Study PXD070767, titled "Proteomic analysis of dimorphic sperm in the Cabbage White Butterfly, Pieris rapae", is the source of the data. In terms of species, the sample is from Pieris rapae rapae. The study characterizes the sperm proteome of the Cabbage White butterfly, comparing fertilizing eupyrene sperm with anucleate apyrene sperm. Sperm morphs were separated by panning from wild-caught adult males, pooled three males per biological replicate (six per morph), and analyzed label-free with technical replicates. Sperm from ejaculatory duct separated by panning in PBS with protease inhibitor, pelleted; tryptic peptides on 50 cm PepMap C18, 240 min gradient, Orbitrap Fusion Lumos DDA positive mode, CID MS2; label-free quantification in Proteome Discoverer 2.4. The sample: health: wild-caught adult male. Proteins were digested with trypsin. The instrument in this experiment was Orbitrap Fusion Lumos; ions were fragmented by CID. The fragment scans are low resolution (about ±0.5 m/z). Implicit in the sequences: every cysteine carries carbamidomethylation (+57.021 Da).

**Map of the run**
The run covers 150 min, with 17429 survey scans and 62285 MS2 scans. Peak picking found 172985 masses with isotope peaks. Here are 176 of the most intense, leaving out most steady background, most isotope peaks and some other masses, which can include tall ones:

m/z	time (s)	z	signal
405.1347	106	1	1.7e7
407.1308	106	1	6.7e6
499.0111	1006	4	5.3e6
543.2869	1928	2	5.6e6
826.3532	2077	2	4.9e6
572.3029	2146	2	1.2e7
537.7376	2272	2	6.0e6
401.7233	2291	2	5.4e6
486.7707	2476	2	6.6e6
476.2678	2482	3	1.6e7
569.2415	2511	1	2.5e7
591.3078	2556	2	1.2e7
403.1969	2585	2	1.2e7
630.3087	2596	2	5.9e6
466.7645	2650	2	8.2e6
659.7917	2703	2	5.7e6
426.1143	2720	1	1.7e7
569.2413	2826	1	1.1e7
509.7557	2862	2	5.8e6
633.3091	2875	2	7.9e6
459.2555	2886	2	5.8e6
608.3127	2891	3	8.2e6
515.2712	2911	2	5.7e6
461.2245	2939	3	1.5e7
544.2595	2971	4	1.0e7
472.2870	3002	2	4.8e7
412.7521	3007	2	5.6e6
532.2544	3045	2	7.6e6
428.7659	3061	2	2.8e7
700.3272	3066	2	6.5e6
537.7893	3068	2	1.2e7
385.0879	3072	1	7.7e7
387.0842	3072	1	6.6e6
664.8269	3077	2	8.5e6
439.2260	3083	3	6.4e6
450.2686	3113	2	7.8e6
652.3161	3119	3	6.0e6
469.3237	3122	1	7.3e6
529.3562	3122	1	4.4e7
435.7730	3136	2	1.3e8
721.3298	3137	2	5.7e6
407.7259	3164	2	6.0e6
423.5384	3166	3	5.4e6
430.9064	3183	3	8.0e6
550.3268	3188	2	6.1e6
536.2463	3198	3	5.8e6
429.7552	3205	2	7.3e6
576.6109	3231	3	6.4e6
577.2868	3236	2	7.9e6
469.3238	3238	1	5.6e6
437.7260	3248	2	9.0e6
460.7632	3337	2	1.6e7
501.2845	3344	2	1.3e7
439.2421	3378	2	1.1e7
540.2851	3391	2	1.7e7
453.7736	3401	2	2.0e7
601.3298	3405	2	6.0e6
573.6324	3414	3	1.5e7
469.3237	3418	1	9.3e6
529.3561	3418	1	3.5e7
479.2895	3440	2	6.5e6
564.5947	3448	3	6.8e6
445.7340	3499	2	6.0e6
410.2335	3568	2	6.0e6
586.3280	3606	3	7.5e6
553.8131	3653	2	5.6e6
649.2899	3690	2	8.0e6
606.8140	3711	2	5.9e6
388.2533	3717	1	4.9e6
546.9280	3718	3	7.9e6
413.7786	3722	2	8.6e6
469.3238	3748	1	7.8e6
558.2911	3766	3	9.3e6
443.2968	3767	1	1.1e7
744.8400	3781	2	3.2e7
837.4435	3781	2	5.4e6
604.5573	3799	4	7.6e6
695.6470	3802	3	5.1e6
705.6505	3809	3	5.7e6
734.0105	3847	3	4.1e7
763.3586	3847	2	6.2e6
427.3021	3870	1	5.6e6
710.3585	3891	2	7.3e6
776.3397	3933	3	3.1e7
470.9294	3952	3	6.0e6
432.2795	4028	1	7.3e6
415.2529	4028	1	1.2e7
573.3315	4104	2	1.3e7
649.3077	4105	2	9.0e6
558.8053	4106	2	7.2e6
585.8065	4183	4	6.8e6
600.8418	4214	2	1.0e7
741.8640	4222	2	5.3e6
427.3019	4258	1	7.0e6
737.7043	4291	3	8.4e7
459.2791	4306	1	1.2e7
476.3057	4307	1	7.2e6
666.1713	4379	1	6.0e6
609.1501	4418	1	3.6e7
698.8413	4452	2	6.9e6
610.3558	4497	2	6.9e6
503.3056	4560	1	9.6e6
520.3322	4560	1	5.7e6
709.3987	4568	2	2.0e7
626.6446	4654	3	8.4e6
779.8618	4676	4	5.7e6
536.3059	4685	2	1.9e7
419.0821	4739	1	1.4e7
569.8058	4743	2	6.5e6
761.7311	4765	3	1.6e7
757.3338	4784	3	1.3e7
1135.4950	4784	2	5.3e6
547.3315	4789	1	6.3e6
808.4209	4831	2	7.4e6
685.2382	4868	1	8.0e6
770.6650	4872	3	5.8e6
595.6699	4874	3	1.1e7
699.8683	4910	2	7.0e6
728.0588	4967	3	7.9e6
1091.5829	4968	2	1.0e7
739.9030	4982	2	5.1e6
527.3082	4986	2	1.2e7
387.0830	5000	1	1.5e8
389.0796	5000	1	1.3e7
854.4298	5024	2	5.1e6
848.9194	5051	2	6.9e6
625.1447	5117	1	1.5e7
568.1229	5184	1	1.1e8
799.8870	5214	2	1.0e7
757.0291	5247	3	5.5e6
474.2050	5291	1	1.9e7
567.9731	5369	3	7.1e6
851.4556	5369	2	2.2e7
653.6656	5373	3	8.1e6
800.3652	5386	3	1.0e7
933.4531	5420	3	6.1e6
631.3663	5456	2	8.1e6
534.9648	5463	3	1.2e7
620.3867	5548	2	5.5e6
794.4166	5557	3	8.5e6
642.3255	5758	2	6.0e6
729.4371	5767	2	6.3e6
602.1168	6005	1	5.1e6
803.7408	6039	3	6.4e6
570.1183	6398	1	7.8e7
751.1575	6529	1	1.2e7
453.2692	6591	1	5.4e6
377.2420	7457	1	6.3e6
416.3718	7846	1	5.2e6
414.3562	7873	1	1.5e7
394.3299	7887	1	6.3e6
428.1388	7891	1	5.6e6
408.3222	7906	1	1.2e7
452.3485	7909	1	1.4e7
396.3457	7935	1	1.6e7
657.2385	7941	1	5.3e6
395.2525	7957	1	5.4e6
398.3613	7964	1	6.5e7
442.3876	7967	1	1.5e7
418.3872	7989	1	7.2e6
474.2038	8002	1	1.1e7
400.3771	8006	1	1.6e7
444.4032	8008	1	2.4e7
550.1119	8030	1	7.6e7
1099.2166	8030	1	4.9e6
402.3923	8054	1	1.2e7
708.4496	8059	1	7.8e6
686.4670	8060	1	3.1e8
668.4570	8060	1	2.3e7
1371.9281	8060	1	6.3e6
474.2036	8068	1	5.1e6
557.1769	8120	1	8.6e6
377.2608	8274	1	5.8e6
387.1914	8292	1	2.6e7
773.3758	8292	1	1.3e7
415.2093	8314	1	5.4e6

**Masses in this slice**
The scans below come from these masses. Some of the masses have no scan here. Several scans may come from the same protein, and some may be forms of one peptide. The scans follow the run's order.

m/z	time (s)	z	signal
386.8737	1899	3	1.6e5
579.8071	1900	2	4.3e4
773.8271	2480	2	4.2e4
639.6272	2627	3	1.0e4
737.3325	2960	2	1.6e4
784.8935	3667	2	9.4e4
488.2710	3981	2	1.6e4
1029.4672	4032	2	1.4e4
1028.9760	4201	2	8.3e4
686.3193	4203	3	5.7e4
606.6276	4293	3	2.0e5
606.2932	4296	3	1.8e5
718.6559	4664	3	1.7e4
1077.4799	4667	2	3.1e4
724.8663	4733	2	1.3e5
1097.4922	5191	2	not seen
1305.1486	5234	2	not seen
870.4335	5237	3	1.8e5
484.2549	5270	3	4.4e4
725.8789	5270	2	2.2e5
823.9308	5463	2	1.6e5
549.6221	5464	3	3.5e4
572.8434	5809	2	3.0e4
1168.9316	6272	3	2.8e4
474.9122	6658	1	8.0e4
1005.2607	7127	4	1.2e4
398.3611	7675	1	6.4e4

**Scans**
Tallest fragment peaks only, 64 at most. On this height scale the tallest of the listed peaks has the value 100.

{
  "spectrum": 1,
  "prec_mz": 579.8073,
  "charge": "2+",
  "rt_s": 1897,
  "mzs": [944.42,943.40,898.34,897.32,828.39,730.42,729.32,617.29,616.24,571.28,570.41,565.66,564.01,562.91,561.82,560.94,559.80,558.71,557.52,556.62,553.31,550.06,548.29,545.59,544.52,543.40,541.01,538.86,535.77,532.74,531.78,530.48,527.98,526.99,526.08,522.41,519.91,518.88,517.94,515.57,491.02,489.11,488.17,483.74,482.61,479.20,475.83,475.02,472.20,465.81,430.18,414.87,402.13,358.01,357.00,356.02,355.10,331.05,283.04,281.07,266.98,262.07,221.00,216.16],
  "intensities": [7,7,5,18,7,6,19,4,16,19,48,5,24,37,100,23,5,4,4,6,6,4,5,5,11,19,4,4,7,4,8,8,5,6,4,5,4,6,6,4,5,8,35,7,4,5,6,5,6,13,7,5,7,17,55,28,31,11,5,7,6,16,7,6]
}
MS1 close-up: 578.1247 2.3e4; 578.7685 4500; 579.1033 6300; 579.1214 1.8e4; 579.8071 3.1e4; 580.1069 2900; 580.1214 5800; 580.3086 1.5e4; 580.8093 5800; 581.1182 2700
Peptide call: SQDVLKPESR
Posterior probability: 0.99
Source protein: Uncharacterized protein (A0A220K8N2, Pieris rapae)
Fragment assignments: 262.07 is y2+; 488.17 is y4+; 616.24 is y5+; 729.32 is y6+; 828.39 is y7+; 943.40 is y8+; 472.20 is y8++; 331.05 is b3+; 430.18 is b4+; 897.32 is b8+; 526.08 is b5-NH3+; 402.13 is a4+; 570.41 is p-H2O++; 489.11 is y4+ isotope; 617.29 is y5+ isotope; 730.42 is y6+ isotope; 898.34 is b8+ isotope

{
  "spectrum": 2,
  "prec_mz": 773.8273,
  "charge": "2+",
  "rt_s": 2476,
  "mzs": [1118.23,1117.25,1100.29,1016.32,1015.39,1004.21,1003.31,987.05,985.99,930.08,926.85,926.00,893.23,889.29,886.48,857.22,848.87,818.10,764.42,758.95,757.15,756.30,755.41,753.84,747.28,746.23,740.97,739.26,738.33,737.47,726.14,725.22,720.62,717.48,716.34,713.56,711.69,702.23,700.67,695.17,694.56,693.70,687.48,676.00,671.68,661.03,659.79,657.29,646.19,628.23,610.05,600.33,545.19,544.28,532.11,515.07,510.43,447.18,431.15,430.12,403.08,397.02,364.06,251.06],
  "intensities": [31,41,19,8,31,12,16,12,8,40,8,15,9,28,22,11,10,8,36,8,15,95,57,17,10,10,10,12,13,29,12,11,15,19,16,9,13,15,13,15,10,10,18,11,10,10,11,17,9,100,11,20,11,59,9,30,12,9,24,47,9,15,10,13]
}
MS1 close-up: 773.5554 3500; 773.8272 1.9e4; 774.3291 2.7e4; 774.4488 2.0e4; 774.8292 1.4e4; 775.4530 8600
Peptide call: SAEDEENDINPEGK
Posterior probability: 0.99
Source protein: Uncharacterized protein (A0A220K8N2, Pieris rapae)
Fragment assignments: 430.12 is y4+; 544.28 is y5+; 657.29 is y6+; 886.48 is y8+; 1015.39 is y9+; 403.08 is b4+; 532.11 is b5+; 1003.31 is b9+; 1117.25 is b10+; 1100.29 is b10-NH3+; 764.42 is p-H2O++; 545.19 is y5+ isotope; 1004.21 is b9+ isotope; 1016.32 is y9+ isotope; 1118.23 is b10+ isotope

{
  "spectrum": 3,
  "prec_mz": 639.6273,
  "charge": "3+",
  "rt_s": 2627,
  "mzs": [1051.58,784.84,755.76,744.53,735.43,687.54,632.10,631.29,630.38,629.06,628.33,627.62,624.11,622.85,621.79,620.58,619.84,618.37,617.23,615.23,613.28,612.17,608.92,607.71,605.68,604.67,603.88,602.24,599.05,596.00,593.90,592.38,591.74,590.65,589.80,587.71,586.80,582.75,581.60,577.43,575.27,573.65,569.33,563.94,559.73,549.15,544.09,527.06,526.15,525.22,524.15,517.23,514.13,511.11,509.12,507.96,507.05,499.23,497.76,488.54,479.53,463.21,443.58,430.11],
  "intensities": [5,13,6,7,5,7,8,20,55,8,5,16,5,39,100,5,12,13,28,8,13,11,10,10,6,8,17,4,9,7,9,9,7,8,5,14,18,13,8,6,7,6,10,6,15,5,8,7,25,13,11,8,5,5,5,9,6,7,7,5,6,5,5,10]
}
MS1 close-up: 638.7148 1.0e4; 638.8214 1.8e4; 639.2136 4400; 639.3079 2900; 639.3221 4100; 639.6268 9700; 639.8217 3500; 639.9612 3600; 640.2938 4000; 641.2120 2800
Peptide call: ELKSAEDEENDINPEGK
Posterior probability: 0.90
Source protein: Uncharacterized protein (A0A220K8N2, Pieris rapae)
Fragment assignments: 430.11 is y4+; 630.38 is y11++; 687.54 is b12++; 744.53 is b13++

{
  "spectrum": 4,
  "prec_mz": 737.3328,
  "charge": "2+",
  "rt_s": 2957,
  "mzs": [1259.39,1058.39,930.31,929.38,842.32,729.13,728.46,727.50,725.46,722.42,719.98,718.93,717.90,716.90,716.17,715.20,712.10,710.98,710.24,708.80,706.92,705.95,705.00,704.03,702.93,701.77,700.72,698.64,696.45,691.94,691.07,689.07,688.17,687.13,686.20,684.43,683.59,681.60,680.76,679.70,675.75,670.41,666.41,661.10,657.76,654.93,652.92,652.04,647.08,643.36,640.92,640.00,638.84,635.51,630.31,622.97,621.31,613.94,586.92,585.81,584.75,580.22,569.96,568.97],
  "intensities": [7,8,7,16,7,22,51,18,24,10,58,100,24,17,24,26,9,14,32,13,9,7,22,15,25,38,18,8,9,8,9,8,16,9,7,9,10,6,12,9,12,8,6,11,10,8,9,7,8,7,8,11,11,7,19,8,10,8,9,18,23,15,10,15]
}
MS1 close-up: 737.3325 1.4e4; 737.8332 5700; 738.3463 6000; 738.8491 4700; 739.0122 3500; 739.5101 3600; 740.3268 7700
Peptide call: ITNSESDFGNAYR
Posterior probability: 0.99
Source protein: Apolipophorins (PMACD_LOCUS13345, A0A821WLS8, Pieris macdunnoughi)
Fragment assignments: 580.22 is y5+; 727.50 is y6+; 842.32 is y7+; 929.38 is y8+; 1058.39 is y9+; 1259.39 is y11+; 630.31 is y11++; 680.76 is y12++; 728.46 is p-H2O++; 930.31 is y8+ isotope

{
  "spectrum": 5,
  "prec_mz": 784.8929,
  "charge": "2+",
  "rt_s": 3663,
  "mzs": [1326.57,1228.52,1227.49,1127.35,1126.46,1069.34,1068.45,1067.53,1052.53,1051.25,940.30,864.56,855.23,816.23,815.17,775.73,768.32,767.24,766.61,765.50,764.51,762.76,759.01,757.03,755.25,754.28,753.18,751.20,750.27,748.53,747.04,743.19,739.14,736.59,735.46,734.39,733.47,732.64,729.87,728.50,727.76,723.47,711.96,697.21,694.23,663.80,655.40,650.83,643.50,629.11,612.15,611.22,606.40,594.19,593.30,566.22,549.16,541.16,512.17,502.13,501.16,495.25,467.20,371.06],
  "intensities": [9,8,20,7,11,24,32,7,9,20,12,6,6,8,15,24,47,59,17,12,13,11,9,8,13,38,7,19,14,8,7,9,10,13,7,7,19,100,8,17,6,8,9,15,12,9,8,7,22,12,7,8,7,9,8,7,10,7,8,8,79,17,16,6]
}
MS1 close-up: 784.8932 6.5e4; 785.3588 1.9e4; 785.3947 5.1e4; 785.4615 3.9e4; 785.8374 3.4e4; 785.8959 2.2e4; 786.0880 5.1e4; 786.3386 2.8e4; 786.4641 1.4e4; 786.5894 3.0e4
Peptide call: NQVTGEWGPVPGTAR
Posterior probability: 0.99
Source protein: Aconitate hydratase, mitochondrial (PMACD_LOCUS8637, A0A821TAU7, Pieris macdunnoughi)
Fragment assignments: 501.16 is y5+; 697.21 is y7+; 754.28 is y8+; 940.30 is y9+; 1126.46 is y11+; 1227.49 is y12+; 1326.57 is y13+; 663.80 is y13++; 727.76 is y14++; 629.11 is b6+; 815.17 is b7+; 1068.45 is b10+; 611.22 is b6-H2O+; 855.23 is b8-NH3+; 775.73 is p-H2O++; 502.13 is y5+ isotope; 755.25 is y8+ isotope; 816.23 is b7+ isotope; 1127.35 is y11+ isotope; 1228.52 is y12+ isotope

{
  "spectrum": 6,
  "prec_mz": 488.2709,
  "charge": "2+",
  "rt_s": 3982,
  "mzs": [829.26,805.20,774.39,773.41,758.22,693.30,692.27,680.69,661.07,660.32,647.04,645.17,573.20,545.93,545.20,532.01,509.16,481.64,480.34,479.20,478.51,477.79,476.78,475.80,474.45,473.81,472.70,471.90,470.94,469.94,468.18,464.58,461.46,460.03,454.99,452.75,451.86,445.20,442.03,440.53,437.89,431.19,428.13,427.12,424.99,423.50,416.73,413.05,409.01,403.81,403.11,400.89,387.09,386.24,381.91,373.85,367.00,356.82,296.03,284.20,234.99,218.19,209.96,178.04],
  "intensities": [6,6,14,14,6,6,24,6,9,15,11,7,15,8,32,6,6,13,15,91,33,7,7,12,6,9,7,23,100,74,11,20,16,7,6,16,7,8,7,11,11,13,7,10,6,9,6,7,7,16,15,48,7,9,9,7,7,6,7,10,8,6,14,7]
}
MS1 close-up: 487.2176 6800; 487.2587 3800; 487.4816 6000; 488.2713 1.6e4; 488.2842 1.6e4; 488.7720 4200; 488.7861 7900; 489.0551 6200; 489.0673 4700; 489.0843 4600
Peptide call: SDLDTLLAK
Posterior probability: 0.98
Source protein: Apolipophorins (PMACD_LOCUS13345, A0A821WLS8, Pieris macdunnoughi)
Fragment assignments: 218.19 is y2+; 545.20 is y5+; 660.32 is y6+; 773.41 is y7+; 431.19 is b4+; 645.17 is b6+; 758.22 is b7+; 829.26 is b8+; 413.05 is b4-H2O+; 479.20 is p-H2O++

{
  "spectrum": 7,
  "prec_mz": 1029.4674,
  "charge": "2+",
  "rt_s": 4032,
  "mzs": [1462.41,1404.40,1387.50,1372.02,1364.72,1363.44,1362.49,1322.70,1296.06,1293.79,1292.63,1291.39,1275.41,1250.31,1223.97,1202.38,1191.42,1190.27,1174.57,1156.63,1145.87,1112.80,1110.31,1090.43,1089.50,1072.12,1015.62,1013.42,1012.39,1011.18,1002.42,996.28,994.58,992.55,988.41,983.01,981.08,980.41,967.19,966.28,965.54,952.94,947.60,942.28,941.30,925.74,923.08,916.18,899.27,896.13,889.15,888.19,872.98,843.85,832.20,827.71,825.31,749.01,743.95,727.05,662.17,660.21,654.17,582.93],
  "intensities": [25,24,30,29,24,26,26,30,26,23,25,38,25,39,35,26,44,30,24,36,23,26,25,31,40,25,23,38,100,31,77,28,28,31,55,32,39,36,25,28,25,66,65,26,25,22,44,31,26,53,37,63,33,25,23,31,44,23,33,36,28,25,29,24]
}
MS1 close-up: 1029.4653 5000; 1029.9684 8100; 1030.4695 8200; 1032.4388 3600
Peptide call: SSYSSAIATTSNSFSN[+0.9840]SFAK
Posterior probability: 0.80
Not ruled out: none of these, probability 0.20
Source protein: Uncharacterized protein (A0A220K8N2, Pieris rapae), if the peptide is right
Fragment assignments: 654.17 is y6+; 888.19 is y8+; 1002.42 is y9+; 1089.50 is y10+; 1190.27 is y11+; 1291.39 is y12+; 1362.49 is y13+; 942.28 is y18++; 582.93 is b6+; 1404.40 is b14+; 889.15 is y8+ isotope; 1090.43 is y10+ isotope; 1363.44 is y13+ isotope

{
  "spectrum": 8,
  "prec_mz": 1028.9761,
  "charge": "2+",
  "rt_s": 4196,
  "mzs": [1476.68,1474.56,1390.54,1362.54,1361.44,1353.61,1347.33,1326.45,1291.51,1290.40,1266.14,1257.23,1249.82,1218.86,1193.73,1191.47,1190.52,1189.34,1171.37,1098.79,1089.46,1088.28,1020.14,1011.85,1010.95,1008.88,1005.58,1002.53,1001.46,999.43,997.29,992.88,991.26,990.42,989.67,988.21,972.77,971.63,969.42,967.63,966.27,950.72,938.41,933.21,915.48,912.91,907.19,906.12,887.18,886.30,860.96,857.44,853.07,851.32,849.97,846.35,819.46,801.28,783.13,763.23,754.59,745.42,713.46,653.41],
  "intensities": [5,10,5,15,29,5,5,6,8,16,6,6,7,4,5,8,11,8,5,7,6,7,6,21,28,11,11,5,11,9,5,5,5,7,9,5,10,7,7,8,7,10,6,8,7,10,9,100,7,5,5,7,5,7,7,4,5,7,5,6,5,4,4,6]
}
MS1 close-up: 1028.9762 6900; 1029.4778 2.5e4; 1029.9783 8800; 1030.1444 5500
Peptide call: SSYSSAIATTSNSFSNSFAK
Posterior probability: 0.90
Source protein: Uncharacterized protein (A0A220K8N2, Pieris rapae)
Fragment assignments: 887.18 is y8+; 1001.46 is y9+; 1088.28 is y10+; 1189.34 is y11+; 1290.40 is y12+; 1361.44 is y13+; 1474.56 is y14+; 969.42 is b10+; 783.13 is y7-NH3+; 1171.37 is y11-H2O+; 1002.53 is y9+ isotope; 1291.51 is y12+ isotope; 1362.54 is y13+ isotope

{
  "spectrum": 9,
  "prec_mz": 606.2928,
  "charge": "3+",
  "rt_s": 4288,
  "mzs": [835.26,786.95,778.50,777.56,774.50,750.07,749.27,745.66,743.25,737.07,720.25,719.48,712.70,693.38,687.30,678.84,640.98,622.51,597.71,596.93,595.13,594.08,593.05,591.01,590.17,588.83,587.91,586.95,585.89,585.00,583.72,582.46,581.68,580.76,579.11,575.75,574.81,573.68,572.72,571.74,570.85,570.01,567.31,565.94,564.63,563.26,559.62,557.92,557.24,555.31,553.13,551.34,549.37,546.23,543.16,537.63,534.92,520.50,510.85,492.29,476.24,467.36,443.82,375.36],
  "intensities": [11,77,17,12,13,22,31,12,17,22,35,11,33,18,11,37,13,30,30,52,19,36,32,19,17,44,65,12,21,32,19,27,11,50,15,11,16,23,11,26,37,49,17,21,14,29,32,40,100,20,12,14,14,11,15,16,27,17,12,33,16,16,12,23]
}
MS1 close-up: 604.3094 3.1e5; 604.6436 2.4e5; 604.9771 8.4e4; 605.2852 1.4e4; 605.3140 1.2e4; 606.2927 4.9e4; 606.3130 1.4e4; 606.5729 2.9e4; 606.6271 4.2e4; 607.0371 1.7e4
Peptide call: FPSEILFPHPTESCR
Posterior probability: 0.99
Source protein: Uncharacterized protein (A0A220K8N2, Pieris rapae)
Fragment assignments: 551.34 is y4+; 749.27 is y6+; 443.82 is y7++; 492.29 is y8++; 565.94 is y9++; 622.51 is y10++; 678.84 is y11++; 786.95 is y13++; 687.30 is b6+; 534.92 is b9++

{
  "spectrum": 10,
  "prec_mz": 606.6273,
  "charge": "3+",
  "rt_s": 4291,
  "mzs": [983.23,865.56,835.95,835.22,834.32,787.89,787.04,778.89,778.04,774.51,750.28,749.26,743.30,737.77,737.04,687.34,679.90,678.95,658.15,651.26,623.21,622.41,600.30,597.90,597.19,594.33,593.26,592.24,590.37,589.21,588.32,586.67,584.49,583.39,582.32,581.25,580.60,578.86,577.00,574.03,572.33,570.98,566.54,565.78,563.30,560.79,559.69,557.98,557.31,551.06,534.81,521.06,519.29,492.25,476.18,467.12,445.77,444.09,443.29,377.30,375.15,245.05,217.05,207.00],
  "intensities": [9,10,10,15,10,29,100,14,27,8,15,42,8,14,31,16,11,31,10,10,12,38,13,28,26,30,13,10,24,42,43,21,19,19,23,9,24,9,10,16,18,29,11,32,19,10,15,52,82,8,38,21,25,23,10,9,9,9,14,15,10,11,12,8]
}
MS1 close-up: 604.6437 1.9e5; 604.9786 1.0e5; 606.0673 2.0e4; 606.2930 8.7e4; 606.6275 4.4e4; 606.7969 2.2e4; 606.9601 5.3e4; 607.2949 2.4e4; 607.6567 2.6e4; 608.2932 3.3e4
Peptide call: FPSEILFPHPTESCR selected as M+1
Posterior probability: 0.99
Source protein: Uncharacterized protein (A0A220K8N2, Pieris rapae)
Fragment assignments: 551.06 is y4+; 749.26 is y6+; 492.25 is y8++; 565.78 is y9++; 622.41 is y10++; 678.95 is y11++; 743.30 is y12++; 787.04 is y13++; 245.05 is b2+; 687.34 is b6+; 834.32 is b7+; 534.81 is b9++; 217.05 is a2+; 750.28 is y6+ isotope

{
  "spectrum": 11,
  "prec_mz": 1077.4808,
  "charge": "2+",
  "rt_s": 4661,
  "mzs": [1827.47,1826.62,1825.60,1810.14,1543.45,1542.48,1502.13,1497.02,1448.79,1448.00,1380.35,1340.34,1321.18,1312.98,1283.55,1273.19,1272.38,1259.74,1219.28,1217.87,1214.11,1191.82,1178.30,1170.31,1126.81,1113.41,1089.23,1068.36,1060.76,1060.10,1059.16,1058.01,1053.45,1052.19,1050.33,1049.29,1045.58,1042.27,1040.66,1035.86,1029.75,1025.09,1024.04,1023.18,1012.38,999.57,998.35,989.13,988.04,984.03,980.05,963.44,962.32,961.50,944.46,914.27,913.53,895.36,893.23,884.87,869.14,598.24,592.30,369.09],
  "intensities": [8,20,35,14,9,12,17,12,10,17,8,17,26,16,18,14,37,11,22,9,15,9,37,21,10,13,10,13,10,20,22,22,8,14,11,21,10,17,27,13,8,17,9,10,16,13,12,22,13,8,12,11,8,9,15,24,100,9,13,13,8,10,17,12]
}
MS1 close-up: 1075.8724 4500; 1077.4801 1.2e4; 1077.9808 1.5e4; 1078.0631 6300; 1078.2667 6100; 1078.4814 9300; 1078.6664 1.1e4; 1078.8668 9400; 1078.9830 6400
Peptide call: AASVPWCVIGDENYGEGSSR
Posterior probability: 0.90
Source protein: Aconitate hydratase, mitochondrial (PMACD_LOCUS8637, A0A821TAU7, Pieris macdunnoughi)
Fragment assignments: 592.30 is y6+; 869.14 is y8+; 998.35 is y9+; 1113.41 is y10+; 1170.31 is y11+; 1283.55 is y12+; 1542.48 is y14+; 1825.60 is y16+; 913.53 is y16++; 1068.36 is p-H2O++; 1543.45 is y14+ isotope; 1826.62 is y16+ isotope

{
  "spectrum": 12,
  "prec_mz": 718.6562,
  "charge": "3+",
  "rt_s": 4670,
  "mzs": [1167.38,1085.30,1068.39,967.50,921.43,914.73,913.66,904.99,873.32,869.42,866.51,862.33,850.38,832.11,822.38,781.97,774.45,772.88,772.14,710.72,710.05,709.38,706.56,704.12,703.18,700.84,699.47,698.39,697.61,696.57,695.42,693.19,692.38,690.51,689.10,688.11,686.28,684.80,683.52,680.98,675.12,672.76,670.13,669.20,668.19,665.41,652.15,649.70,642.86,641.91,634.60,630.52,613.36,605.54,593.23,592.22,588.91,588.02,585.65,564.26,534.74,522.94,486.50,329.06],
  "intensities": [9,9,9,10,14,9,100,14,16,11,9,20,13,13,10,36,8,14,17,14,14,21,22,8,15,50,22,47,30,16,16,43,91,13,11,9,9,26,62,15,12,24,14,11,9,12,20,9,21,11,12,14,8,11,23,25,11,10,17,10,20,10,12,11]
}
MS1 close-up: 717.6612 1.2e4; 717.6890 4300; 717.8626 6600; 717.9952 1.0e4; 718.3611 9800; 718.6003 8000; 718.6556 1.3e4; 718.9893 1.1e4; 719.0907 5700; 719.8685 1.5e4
Same neutral mass as scan 11, in a different charge state and at about the same time. Recurring here: scan 11's y6+, y8+ and y16++.
Peptide call: AASVPWCVIGDENYGEGSSR
Posterior probability: 0.90
Source protein: Aconitate hydratase, mitochondrial (PMACD_LOCUS8637, A0A821TAU7, Pieris macdunnoughi)
Fragment assignments: 592.22 is y6+; 869.42 is y8+; 585.65 is y11++; 913.66 is y16++; 329.06 is b4+; 781.97 is b14++; 772.14 is y14++ or b7+

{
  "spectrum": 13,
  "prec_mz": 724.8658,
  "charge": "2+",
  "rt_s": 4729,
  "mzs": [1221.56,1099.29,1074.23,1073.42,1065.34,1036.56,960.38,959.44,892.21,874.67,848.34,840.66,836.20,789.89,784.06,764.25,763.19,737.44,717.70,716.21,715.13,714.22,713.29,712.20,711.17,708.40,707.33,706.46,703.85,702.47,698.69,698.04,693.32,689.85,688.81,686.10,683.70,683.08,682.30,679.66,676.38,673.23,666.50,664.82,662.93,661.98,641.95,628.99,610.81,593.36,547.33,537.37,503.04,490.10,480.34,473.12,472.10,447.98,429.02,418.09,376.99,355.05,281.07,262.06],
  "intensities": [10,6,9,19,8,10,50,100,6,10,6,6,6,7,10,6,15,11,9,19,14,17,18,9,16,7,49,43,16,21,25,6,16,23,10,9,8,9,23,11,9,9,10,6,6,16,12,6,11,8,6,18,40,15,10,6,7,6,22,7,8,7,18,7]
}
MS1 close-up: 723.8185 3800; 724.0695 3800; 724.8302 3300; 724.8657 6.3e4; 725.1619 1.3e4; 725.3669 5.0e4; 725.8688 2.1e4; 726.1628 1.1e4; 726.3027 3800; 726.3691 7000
Peptide call: LDFNPVTDELTGK
Posterior probability: 0.99
Source protein: Aconitate hydratase, mitochondrial (PMACD_LOCUS8637, A0A821TAU7, Pieris macdunnoughi)
Fragment assignments: 418.09 is y4+; 547.33 is y5+; 763.19 is y7+; 959.44 is y9+; 480.34 is y9++; 1073.42 is y10+; 537.37 is y10++; 610.81 is y11++; 490.10 is b4+; 686.10 is b6+; 472.10 is b4-H2O+; 764.25 is y7+ isotope; 960.38 is y9+ isotope; 1074.23 is y10+ isotope

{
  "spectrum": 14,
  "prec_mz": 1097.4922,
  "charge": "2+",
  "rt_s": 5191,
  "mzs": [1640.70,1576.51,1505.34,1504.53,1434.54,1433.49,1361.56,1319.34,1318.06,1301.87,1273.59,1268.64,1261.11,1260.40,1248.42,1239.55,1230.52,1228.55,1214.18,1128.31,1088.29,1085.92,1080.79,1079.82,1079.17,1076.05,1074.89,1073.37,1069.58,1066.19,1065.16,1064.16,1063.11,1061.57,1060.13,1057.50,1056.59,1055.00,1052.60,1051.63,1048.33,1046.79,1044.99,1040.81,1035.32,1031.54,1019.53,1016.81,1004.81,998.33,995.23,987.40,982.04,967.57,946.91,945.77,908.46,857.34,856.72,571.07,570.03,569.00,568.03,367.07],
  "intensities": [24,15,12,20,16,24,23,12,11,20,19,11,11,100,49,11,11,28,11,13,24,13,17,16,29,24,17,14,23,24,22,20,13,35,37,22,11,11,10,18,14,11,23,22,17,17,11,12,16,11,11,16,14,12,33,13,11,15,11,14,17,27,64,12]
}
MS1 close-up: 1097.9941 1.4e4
Peptide call: DFGGTVLANACGPCIGQWDR
Posterior probability: 0.90
Source protein: Aconitate hydratase, mitochondrial (PMACD_LOCUS8637, A0A821TAU7, Pieris macdunnoughi)
Fragment assignments: 1248.42 is y10+; 1319.34 is y11+; 1433.49 is y12+; 1504.53 is y13+; 1260.40 is b13+; 857.34 is b9-H2O+; 1434.54 is y12+ isotope; 1505.34 is y13+ isotope

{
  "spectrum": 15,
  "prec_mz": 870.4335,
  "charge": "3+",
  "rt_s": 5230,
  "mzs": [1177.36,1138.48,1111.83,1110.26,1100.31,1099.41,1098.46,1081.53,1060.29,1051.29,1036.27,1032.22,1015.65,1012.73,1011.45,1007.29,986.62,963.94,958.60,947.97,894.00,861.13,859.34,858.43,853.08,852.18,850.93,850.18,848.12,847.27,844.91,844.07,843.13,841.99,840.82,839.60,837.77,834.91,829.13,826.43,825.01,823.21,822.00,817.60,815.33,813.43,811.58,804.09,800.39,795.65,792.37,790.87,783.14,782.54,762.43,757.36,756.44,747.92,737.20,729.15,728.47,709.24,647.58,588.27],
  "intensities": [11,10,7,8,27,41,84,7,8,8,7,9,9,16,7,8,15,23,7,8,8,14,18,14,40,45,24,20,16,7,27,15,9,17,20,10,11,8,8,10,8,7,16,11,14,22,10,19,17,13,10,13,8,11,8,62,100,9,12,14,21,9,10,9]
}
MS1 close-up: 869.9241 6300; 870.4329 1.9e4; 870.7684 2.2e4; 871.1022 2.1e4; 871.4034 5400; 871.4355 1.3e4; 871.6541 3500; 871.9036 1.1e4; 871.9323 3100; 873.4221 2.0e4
Peptide call: QILPQEYIIPQSTSGYDEIVCR
Posterior probability: 0.60
Not ruled out: none of these, probability 0.40
Source protein: Uncharacterized protein (A0A220K8N2, Pieris rapae), if the peptide is right
Fragment assignments: 1011.45 is y8+; 1098.46 is y9+; 1015.65 is y17++; 709.24 is b6+; 1032.22 is b18++; 958.60 is b17-H2O++; 756.44 is y13++ or b13++; 1099.41 is y9+ isotope

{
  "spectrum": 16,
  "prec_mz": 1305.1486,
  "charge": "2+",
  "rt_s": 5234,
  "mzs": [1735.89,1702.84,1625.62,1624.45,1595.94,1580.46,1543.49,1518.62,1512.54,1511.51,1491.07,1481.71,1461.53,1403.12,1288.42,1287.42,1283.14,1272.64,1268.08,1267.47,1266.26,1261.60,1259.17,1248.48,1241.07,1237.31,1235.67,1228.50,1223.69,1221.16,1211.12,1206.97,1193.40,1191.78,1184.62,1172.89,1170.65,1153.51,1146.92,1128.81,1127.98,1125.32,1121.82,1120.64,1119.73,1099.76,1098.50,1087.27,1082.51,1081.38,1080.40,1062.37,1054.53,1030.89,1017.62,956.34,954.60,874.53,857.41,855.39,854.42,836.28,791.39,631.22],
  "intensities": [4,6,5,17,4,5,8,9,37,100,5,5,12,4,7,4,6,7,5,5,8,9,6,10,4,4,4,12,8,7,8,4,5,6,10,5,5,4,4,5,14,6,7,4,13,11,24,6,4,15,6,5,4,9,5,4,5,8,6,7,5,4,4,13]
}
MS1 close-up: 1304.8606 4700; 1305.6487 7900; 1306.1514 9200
Peptide call: QILPQEYIIPQSTSGYDEIVCR
Posterior probability: 0.90
Source protein: Uncharacterized protein (A0A220K8N2, Pieris rapae)
Fragment assignments: 791.39 is y6+; 1511.51 is y13+; 1624.45 is y14+; 1127.98 is y19++; 1184.62 is y20++; 1241.07 is y21++; 1098.50 is b9+; 854.42 is b7-H2O+; 855.39 is b7-NH3+; 1081.38 is b9-NH3+ or y9-NH3+; 1512.54 is y13+ isotope; 1625.62 is y14+ isotope

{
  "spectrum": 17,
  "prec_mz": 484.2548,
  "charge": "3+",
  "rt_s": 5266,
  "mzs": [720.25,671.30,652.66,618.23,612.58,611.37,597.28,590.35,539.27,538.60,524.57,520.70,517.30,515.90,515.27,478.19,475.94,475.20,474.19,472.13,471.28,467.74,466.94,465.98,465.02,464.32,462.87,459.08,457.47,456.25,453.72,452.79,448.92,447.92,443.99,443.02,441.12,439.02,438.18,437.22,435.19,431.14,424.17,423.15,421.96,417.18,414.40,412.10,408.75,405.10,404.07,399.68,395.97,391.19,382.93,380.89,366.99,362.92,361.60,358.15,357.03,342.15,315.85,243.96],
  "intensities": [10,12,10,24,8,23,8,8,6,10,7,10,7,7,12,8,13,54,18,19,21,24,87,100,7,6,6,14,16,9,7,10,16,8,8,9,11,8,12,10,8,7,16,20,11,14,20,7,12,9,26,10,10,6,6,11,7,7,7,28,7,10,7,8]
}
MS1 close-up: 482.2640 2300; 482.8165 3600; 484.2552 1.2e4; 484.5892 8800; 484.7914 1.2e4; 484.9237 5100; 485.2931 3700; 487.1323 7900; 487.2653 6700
Peptide call: AGDLYSILTLDNR
Posterior probability: 0.75
Not ruled out: AGDLYSILTIDNR, probability 0.20
The sequence fits with Ile and with Leu.
Source protein: Uncharacterized protein (A0A220K8N2, Pieris rapae)
Fragment assignments (best match): 404.07 is y3+; 517.30 is y4+; 618.23 is y5+; 465.98 is y8++; 243.96 is b3+; 720.25 is b7+; 417.18 is b8++; 405.10 is y3+ isotope

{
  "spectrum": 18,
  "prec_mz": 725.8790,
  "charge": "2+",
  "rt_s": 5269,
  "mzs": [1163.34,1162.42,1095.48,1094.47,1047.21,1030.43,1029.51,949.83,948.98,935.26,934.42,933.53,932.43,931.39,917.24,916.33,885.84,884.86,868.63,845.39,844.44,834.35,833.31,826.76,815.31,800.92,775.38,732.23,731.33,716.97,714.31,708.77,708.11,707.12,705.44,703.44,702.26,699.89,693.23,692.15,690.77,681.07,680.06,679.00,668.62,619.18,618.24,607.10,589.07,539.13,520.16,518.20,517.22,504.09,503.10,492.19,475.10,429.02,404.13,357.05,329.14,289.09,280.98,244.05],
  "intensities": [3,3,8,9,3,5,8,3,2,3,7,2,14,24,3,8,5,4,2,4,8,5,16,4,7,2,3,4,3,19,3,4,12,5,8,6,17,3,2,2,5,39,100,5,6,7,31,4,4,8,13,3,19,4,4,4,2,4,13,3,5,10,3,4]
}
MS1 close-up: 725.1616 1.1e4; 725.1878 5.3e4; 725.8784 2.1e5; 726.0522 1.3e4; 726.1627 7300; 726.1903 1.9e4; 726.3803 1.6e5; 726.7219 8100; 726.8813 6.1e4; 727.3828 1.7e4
Peptide call: AGDLYSILTLDNR
Posterior probability: 0.75
Not ruled out: AGDLYSILTIDNR, probability 0.20
The sequence fits with Ile and with Leu.
Source protein: Uncharacterized protein (A0A220K8N2, Pieris rapae)
Fragment assignments (best match): 289.09 is y2+; 404.13 is y3+; 517.22 is y4+; 618.24 is y5+; 731.33 is y6+; 844.44 is y7+; 931.39 is y8+; 1094.47 is y9+; 244.05 is b3+; 357.05 is b4+; 520.16 is b5+; 833.31 is b8+; 934.42 is b9+; 714.31 is y6-NH3+; 702.26 is b7-H2O+; 815.31 is b8-H2O+; 916.33 is b9-H2O+; 1029.51 is b10-H2O+; 329.14 is a4+; 492.19 is a5+; 716.97 is p-H2O++; 518.20 is y4+ isotope; 619.18 is y5+ isotope; 703.44 is b7-H2O+ isotope; 834.35 is b8+ isotope; 845.39 is y7+ isotope; 917.24 is b9-H2O+ isotope; 932.43 is y8+ isotope; 935.26 is b9+ isotope; 1030.43 is b10-H2O+ isotope

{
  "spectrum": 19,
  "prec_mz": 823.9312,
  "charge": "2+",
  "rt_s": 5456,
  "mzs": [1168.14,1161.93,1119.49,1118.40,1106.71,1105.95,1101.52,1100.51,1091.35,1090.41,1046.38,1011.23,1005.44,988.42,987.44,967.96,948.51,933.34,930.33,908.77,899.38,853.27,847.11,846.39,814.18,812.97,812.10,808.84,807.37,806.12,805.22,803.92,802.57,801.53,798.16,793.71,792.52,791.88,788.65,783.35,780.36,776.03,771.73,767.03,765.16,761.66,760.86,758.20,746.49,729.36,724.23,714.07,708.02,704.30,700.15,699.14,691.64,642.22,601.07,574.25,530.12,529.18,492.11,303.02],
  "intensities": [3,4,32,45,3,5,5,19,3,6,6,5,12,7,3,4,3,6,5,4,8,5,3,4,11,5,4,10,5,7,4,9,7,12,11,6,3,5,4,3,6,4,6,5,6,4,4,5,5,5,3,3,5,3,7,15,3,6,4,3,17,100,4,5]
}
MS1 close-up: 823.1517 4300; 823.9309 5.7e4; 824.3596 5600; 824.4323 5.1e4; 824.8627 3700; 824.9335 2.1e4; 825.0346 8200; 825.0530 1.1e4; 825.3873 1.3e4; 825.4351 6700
Peptide call: CVVEILSFGIPEQR
Posterior probability: 0.99
Source protein: Uncharacterized protein (A0A220K8N2, Pieris rapae)
Fragment assignments: 303.02 is y2+; 529.18 is y4+; 642.22 is y5+; 699.14 is y6+; 846.39 is y7+; 933.34 is y8+; 1046.38 is y9+; 601.07 is b5+; 801.53 is b7+; 948.51 is b8+; 1005.44 is b9+; 1118.40 is b10+; 783.35 is b7-H2O+; 930.33 is b8-H2O+; 987.44 is b9-H2O+; 1100.51 is b10-H2O+; 530.12 is y4+ isotope; 700.15 is y6+ isotope; 802.57 is b7+ isotope; 1101.52 is b10-H2O+ isotope; 1119.49 is b10+ isotope

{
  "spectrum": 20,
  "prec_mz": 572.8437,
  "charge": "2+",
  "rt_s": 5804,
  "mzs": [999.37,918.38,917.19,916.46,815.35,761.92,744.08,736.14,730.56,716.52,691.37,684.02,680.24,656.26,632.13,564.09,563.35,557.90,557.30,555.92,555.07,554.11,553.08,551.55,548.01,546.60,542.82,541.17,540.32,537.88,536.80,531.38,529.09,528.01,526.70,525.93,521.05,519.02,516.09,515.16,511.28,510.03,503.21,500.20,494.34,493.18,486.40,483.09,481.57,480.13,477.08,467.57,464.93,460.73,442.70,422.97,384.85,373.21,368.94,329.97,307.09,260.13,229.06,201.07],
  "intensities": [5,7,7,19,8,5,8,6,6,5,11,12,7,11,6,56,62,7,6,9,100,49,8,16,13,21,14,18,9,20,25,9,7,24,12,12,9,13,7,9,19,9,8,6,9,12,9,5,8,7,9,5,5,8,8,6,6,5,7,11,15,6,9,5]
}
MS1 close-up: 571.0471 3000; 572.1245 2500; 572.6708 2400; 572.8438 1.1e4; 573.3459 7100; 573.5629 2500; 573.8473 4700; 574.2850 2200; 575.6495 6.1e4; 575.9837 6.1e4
Peptide call: DLTDLTILIK
Posterior probability: 0.75
Not ruled out: none of these, probability 0.25
Source protein: Aconitate hydratase, mitochondrial (PMACD_LOCUS8637, A0A821TAU7, Pieris macdunnoughi), if the peptide is right
Fragment assignments: 260.13 is y2+; 373.21 is y3+; 486.40 is y4+; 815.35 is y7+; 916.46 is y8+; 229.06 is b2+; 329.97 is b3+; 540.32 is b5-H2O+; 201.07 is a2+; 563.35 is p-H2O++

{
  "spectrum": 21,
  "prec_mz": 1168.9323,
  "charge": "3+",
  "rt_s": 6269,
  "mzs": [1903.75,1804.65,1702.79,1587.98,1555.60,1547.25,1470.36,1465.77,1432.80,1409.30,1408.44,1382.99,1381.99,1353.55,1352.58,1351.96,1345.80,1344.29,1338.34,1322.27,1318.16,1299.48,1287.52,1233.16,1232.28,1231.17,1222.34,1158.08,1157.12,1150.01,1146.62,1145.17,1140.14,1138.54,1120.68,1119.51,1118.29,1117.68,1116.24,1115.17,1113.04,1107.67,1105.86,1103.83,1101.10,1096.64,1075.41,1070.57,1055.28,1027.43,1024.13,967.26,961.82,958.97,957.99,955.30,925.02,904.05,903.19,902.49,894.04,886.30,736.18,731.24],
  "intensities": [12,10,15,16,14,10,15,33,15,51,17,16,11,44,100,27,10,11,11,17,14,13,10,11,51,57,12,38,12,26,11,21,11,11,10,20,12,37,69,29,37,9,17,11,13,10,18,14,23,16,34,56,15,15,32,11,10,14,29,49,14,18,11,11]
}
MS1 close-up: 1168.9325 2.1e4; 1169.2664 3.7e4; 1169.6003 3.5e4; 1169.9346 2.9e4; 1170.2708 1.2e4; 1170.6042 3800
Peptide call: APYDELIEINLSTLEPHVNGPFTPDLANPISK
Posterior probability: 0.90
Source protein: Aconitate hydratase, mitochondrial (PMACD_LOCUS8637, A0A821TAU7, Pieris macdunnoughi)
Fragment assignments: 1299.48 is y12+; 736.18 is y14++; 902.49 is y17++; 967.26 is y18++; 1117.68 is y21++; 1231.17 is y23++; 1352.58 is y25++; 1465.77 is y27++; 1113.04 is y30+++; 1075.41 is b19++; 1103.83 is b20++

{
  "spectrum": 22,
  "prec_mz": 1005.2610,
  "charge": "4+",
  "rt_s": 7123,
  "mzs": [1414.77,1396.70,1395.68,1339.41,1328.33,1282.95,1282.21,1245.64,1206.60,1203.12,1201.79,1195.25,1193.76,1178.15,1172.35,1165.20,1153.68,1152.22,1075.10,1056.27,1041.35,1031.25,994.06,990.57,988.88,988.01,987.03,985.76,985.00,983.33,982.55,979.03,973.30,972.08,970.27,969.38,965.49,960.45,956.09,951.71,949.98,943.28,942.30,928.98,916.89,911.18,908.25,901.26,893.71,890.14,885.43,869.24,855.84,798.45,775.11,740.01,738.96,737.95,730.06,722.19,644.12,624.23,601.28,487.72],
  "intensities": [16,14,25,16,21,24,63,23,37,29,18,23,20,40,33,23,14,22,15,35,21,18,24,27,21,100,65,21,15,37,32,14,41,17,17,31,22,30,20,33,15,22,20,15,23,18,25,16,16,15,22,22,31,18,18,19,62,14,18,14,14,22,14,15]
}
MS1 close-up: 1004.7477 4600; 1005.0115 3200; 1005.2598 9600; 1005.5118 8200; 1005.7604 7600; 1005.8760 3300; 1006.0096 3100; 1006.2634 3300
Peptide call: none found

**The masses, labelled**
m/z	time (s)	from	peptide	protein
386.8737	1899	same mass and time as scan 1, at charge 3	SQDVLKPESR	Uncharacterized protein (A0A220K8N2)
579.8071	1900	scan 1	SQDVLKPESR	Uncharacterized protein (A0A220K8N2)
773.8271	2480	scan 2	SAEDEENDINPEGK	Uncharacterized protein (A0A220K8N2)
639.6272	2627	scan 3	ELKSAEDEENDINPEGK	Uncharacterized protein (A0A220K8N2)
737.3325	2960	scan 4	ITNSESDFGNAYR	Apolipophorins (A0A821WLS8)
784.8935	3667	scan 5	NQVTGEWGPVPGTAR	Aconitate hydratase, mitochondrial (A0A821TAU7)
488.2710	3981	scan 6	SDLDTLLAK	Apolipophorins (A0A821WLS8)
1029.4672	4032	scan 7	SSYSSAIATTSNSFSN[+0.9840]SFAK (uncertain)	Uncharacterized protein (A0A220K8N2), if the peptide is right
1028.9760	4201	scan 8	SSYSSAIATTSNSFSNSFAK	Uncharacterized protein (A0A220K8N2)
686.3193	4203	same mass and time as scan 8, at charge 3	SSYSSAIATTSNSFSNSFAK	Uncharacterized protein (A0A220K8N2)
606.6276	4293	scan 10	FPSEILFPHPTESCR selected as M+1	Uncharacterized protein (A0A220K8N2)
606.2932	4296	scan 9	FPSEILFPHPTESCR	Uncharacterized protein (A0A220K8N2)
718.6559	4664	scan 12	AASVPWCVIGDENYGEGSSR	Aconitate hydratase, mitochondrial (A0A821TAU7)
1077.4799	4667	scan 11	AASVPWCVIGDENYGEGSSR	Aconitate hydratase, mitochondrial (A0A821TAU7)
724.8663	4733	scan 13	LDFNPVTDELTGK	Aconitate hydratase, mitochondrial (A0A821TAU7)
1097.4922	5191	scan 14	DFGGTVLANACGPCIGQWDR	Aconitate hydratase, mitochondrial (A0A821TAU7)
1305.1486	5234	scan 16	QILPQEYIIPQSTSGYDEIVCR	Uncharacterized protein (A0A220K8N2)
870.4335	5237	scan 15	QILPQEYIIPQSTSGYDEIVCR (uncertain)	Uncharacterized protein (A0A220K8N2), if the peptide is right
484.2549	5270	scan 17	AGDLYSILTLDNR (I or L uncertain)	Uncharacterized protein (A0A220K8N2)
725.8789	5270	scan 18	AGDLYSILTLDNR (I or L uncertain)	Uncharacterized protein (A0A220K8N2)
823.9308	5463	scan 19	CVVEILSFGIPEQR	Uncharacterized protein (A0A220K8N2)
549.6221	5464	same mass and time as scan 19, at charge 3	CVVEILSFGIPEQR	Uncharacterized protein (A0A220K8N2)
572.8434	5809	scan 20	DLTDLTILIK (uncertain)	Aconitate hydratase, mitochondrial (A0A821TAU7), if the peptide is right
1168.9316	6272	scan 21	APYDELIEINLSTLEPHVNGPFTPDLANPISK	Aconitate hydratase, mitochondrial (A0A821TAU7)
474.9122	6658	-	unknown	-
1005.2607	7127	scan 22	unknown	-
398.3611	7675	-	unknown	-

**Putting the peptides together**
- Scans 1, 2, 3, 8, 9, 10, 16, 17, 18 and 19: 8 peptides of Uncharacterized protein (A0A220K8N2, Pieris rapae). These scans cover residues 73-82, 110-146, 306-327, 329-341, 462-476 and 480-493 of its 643 residues. Scans 7 and 15 may belong here too.
- Scans 4 and 6: 2 peptides of Apolipophorins (PMACD_LOCUS13345, A0A821WLS8, Pieris macdunnoughi). These scans cover residues 2377-2385 and 2874-2886 of its 3313 residues.
- Scans 5, 11, 12, 13, 14 and 21: 5 peptides of Aconitate hydratase, mitochondrial (PMACD_LOCUS8637, A0A821TAU7, Pieris macdunnoughi). These scans cover residues 338-369, 444-463, 511-523, 640-654 and 658-677 of its 788 residues. Scan 20 may belong here too.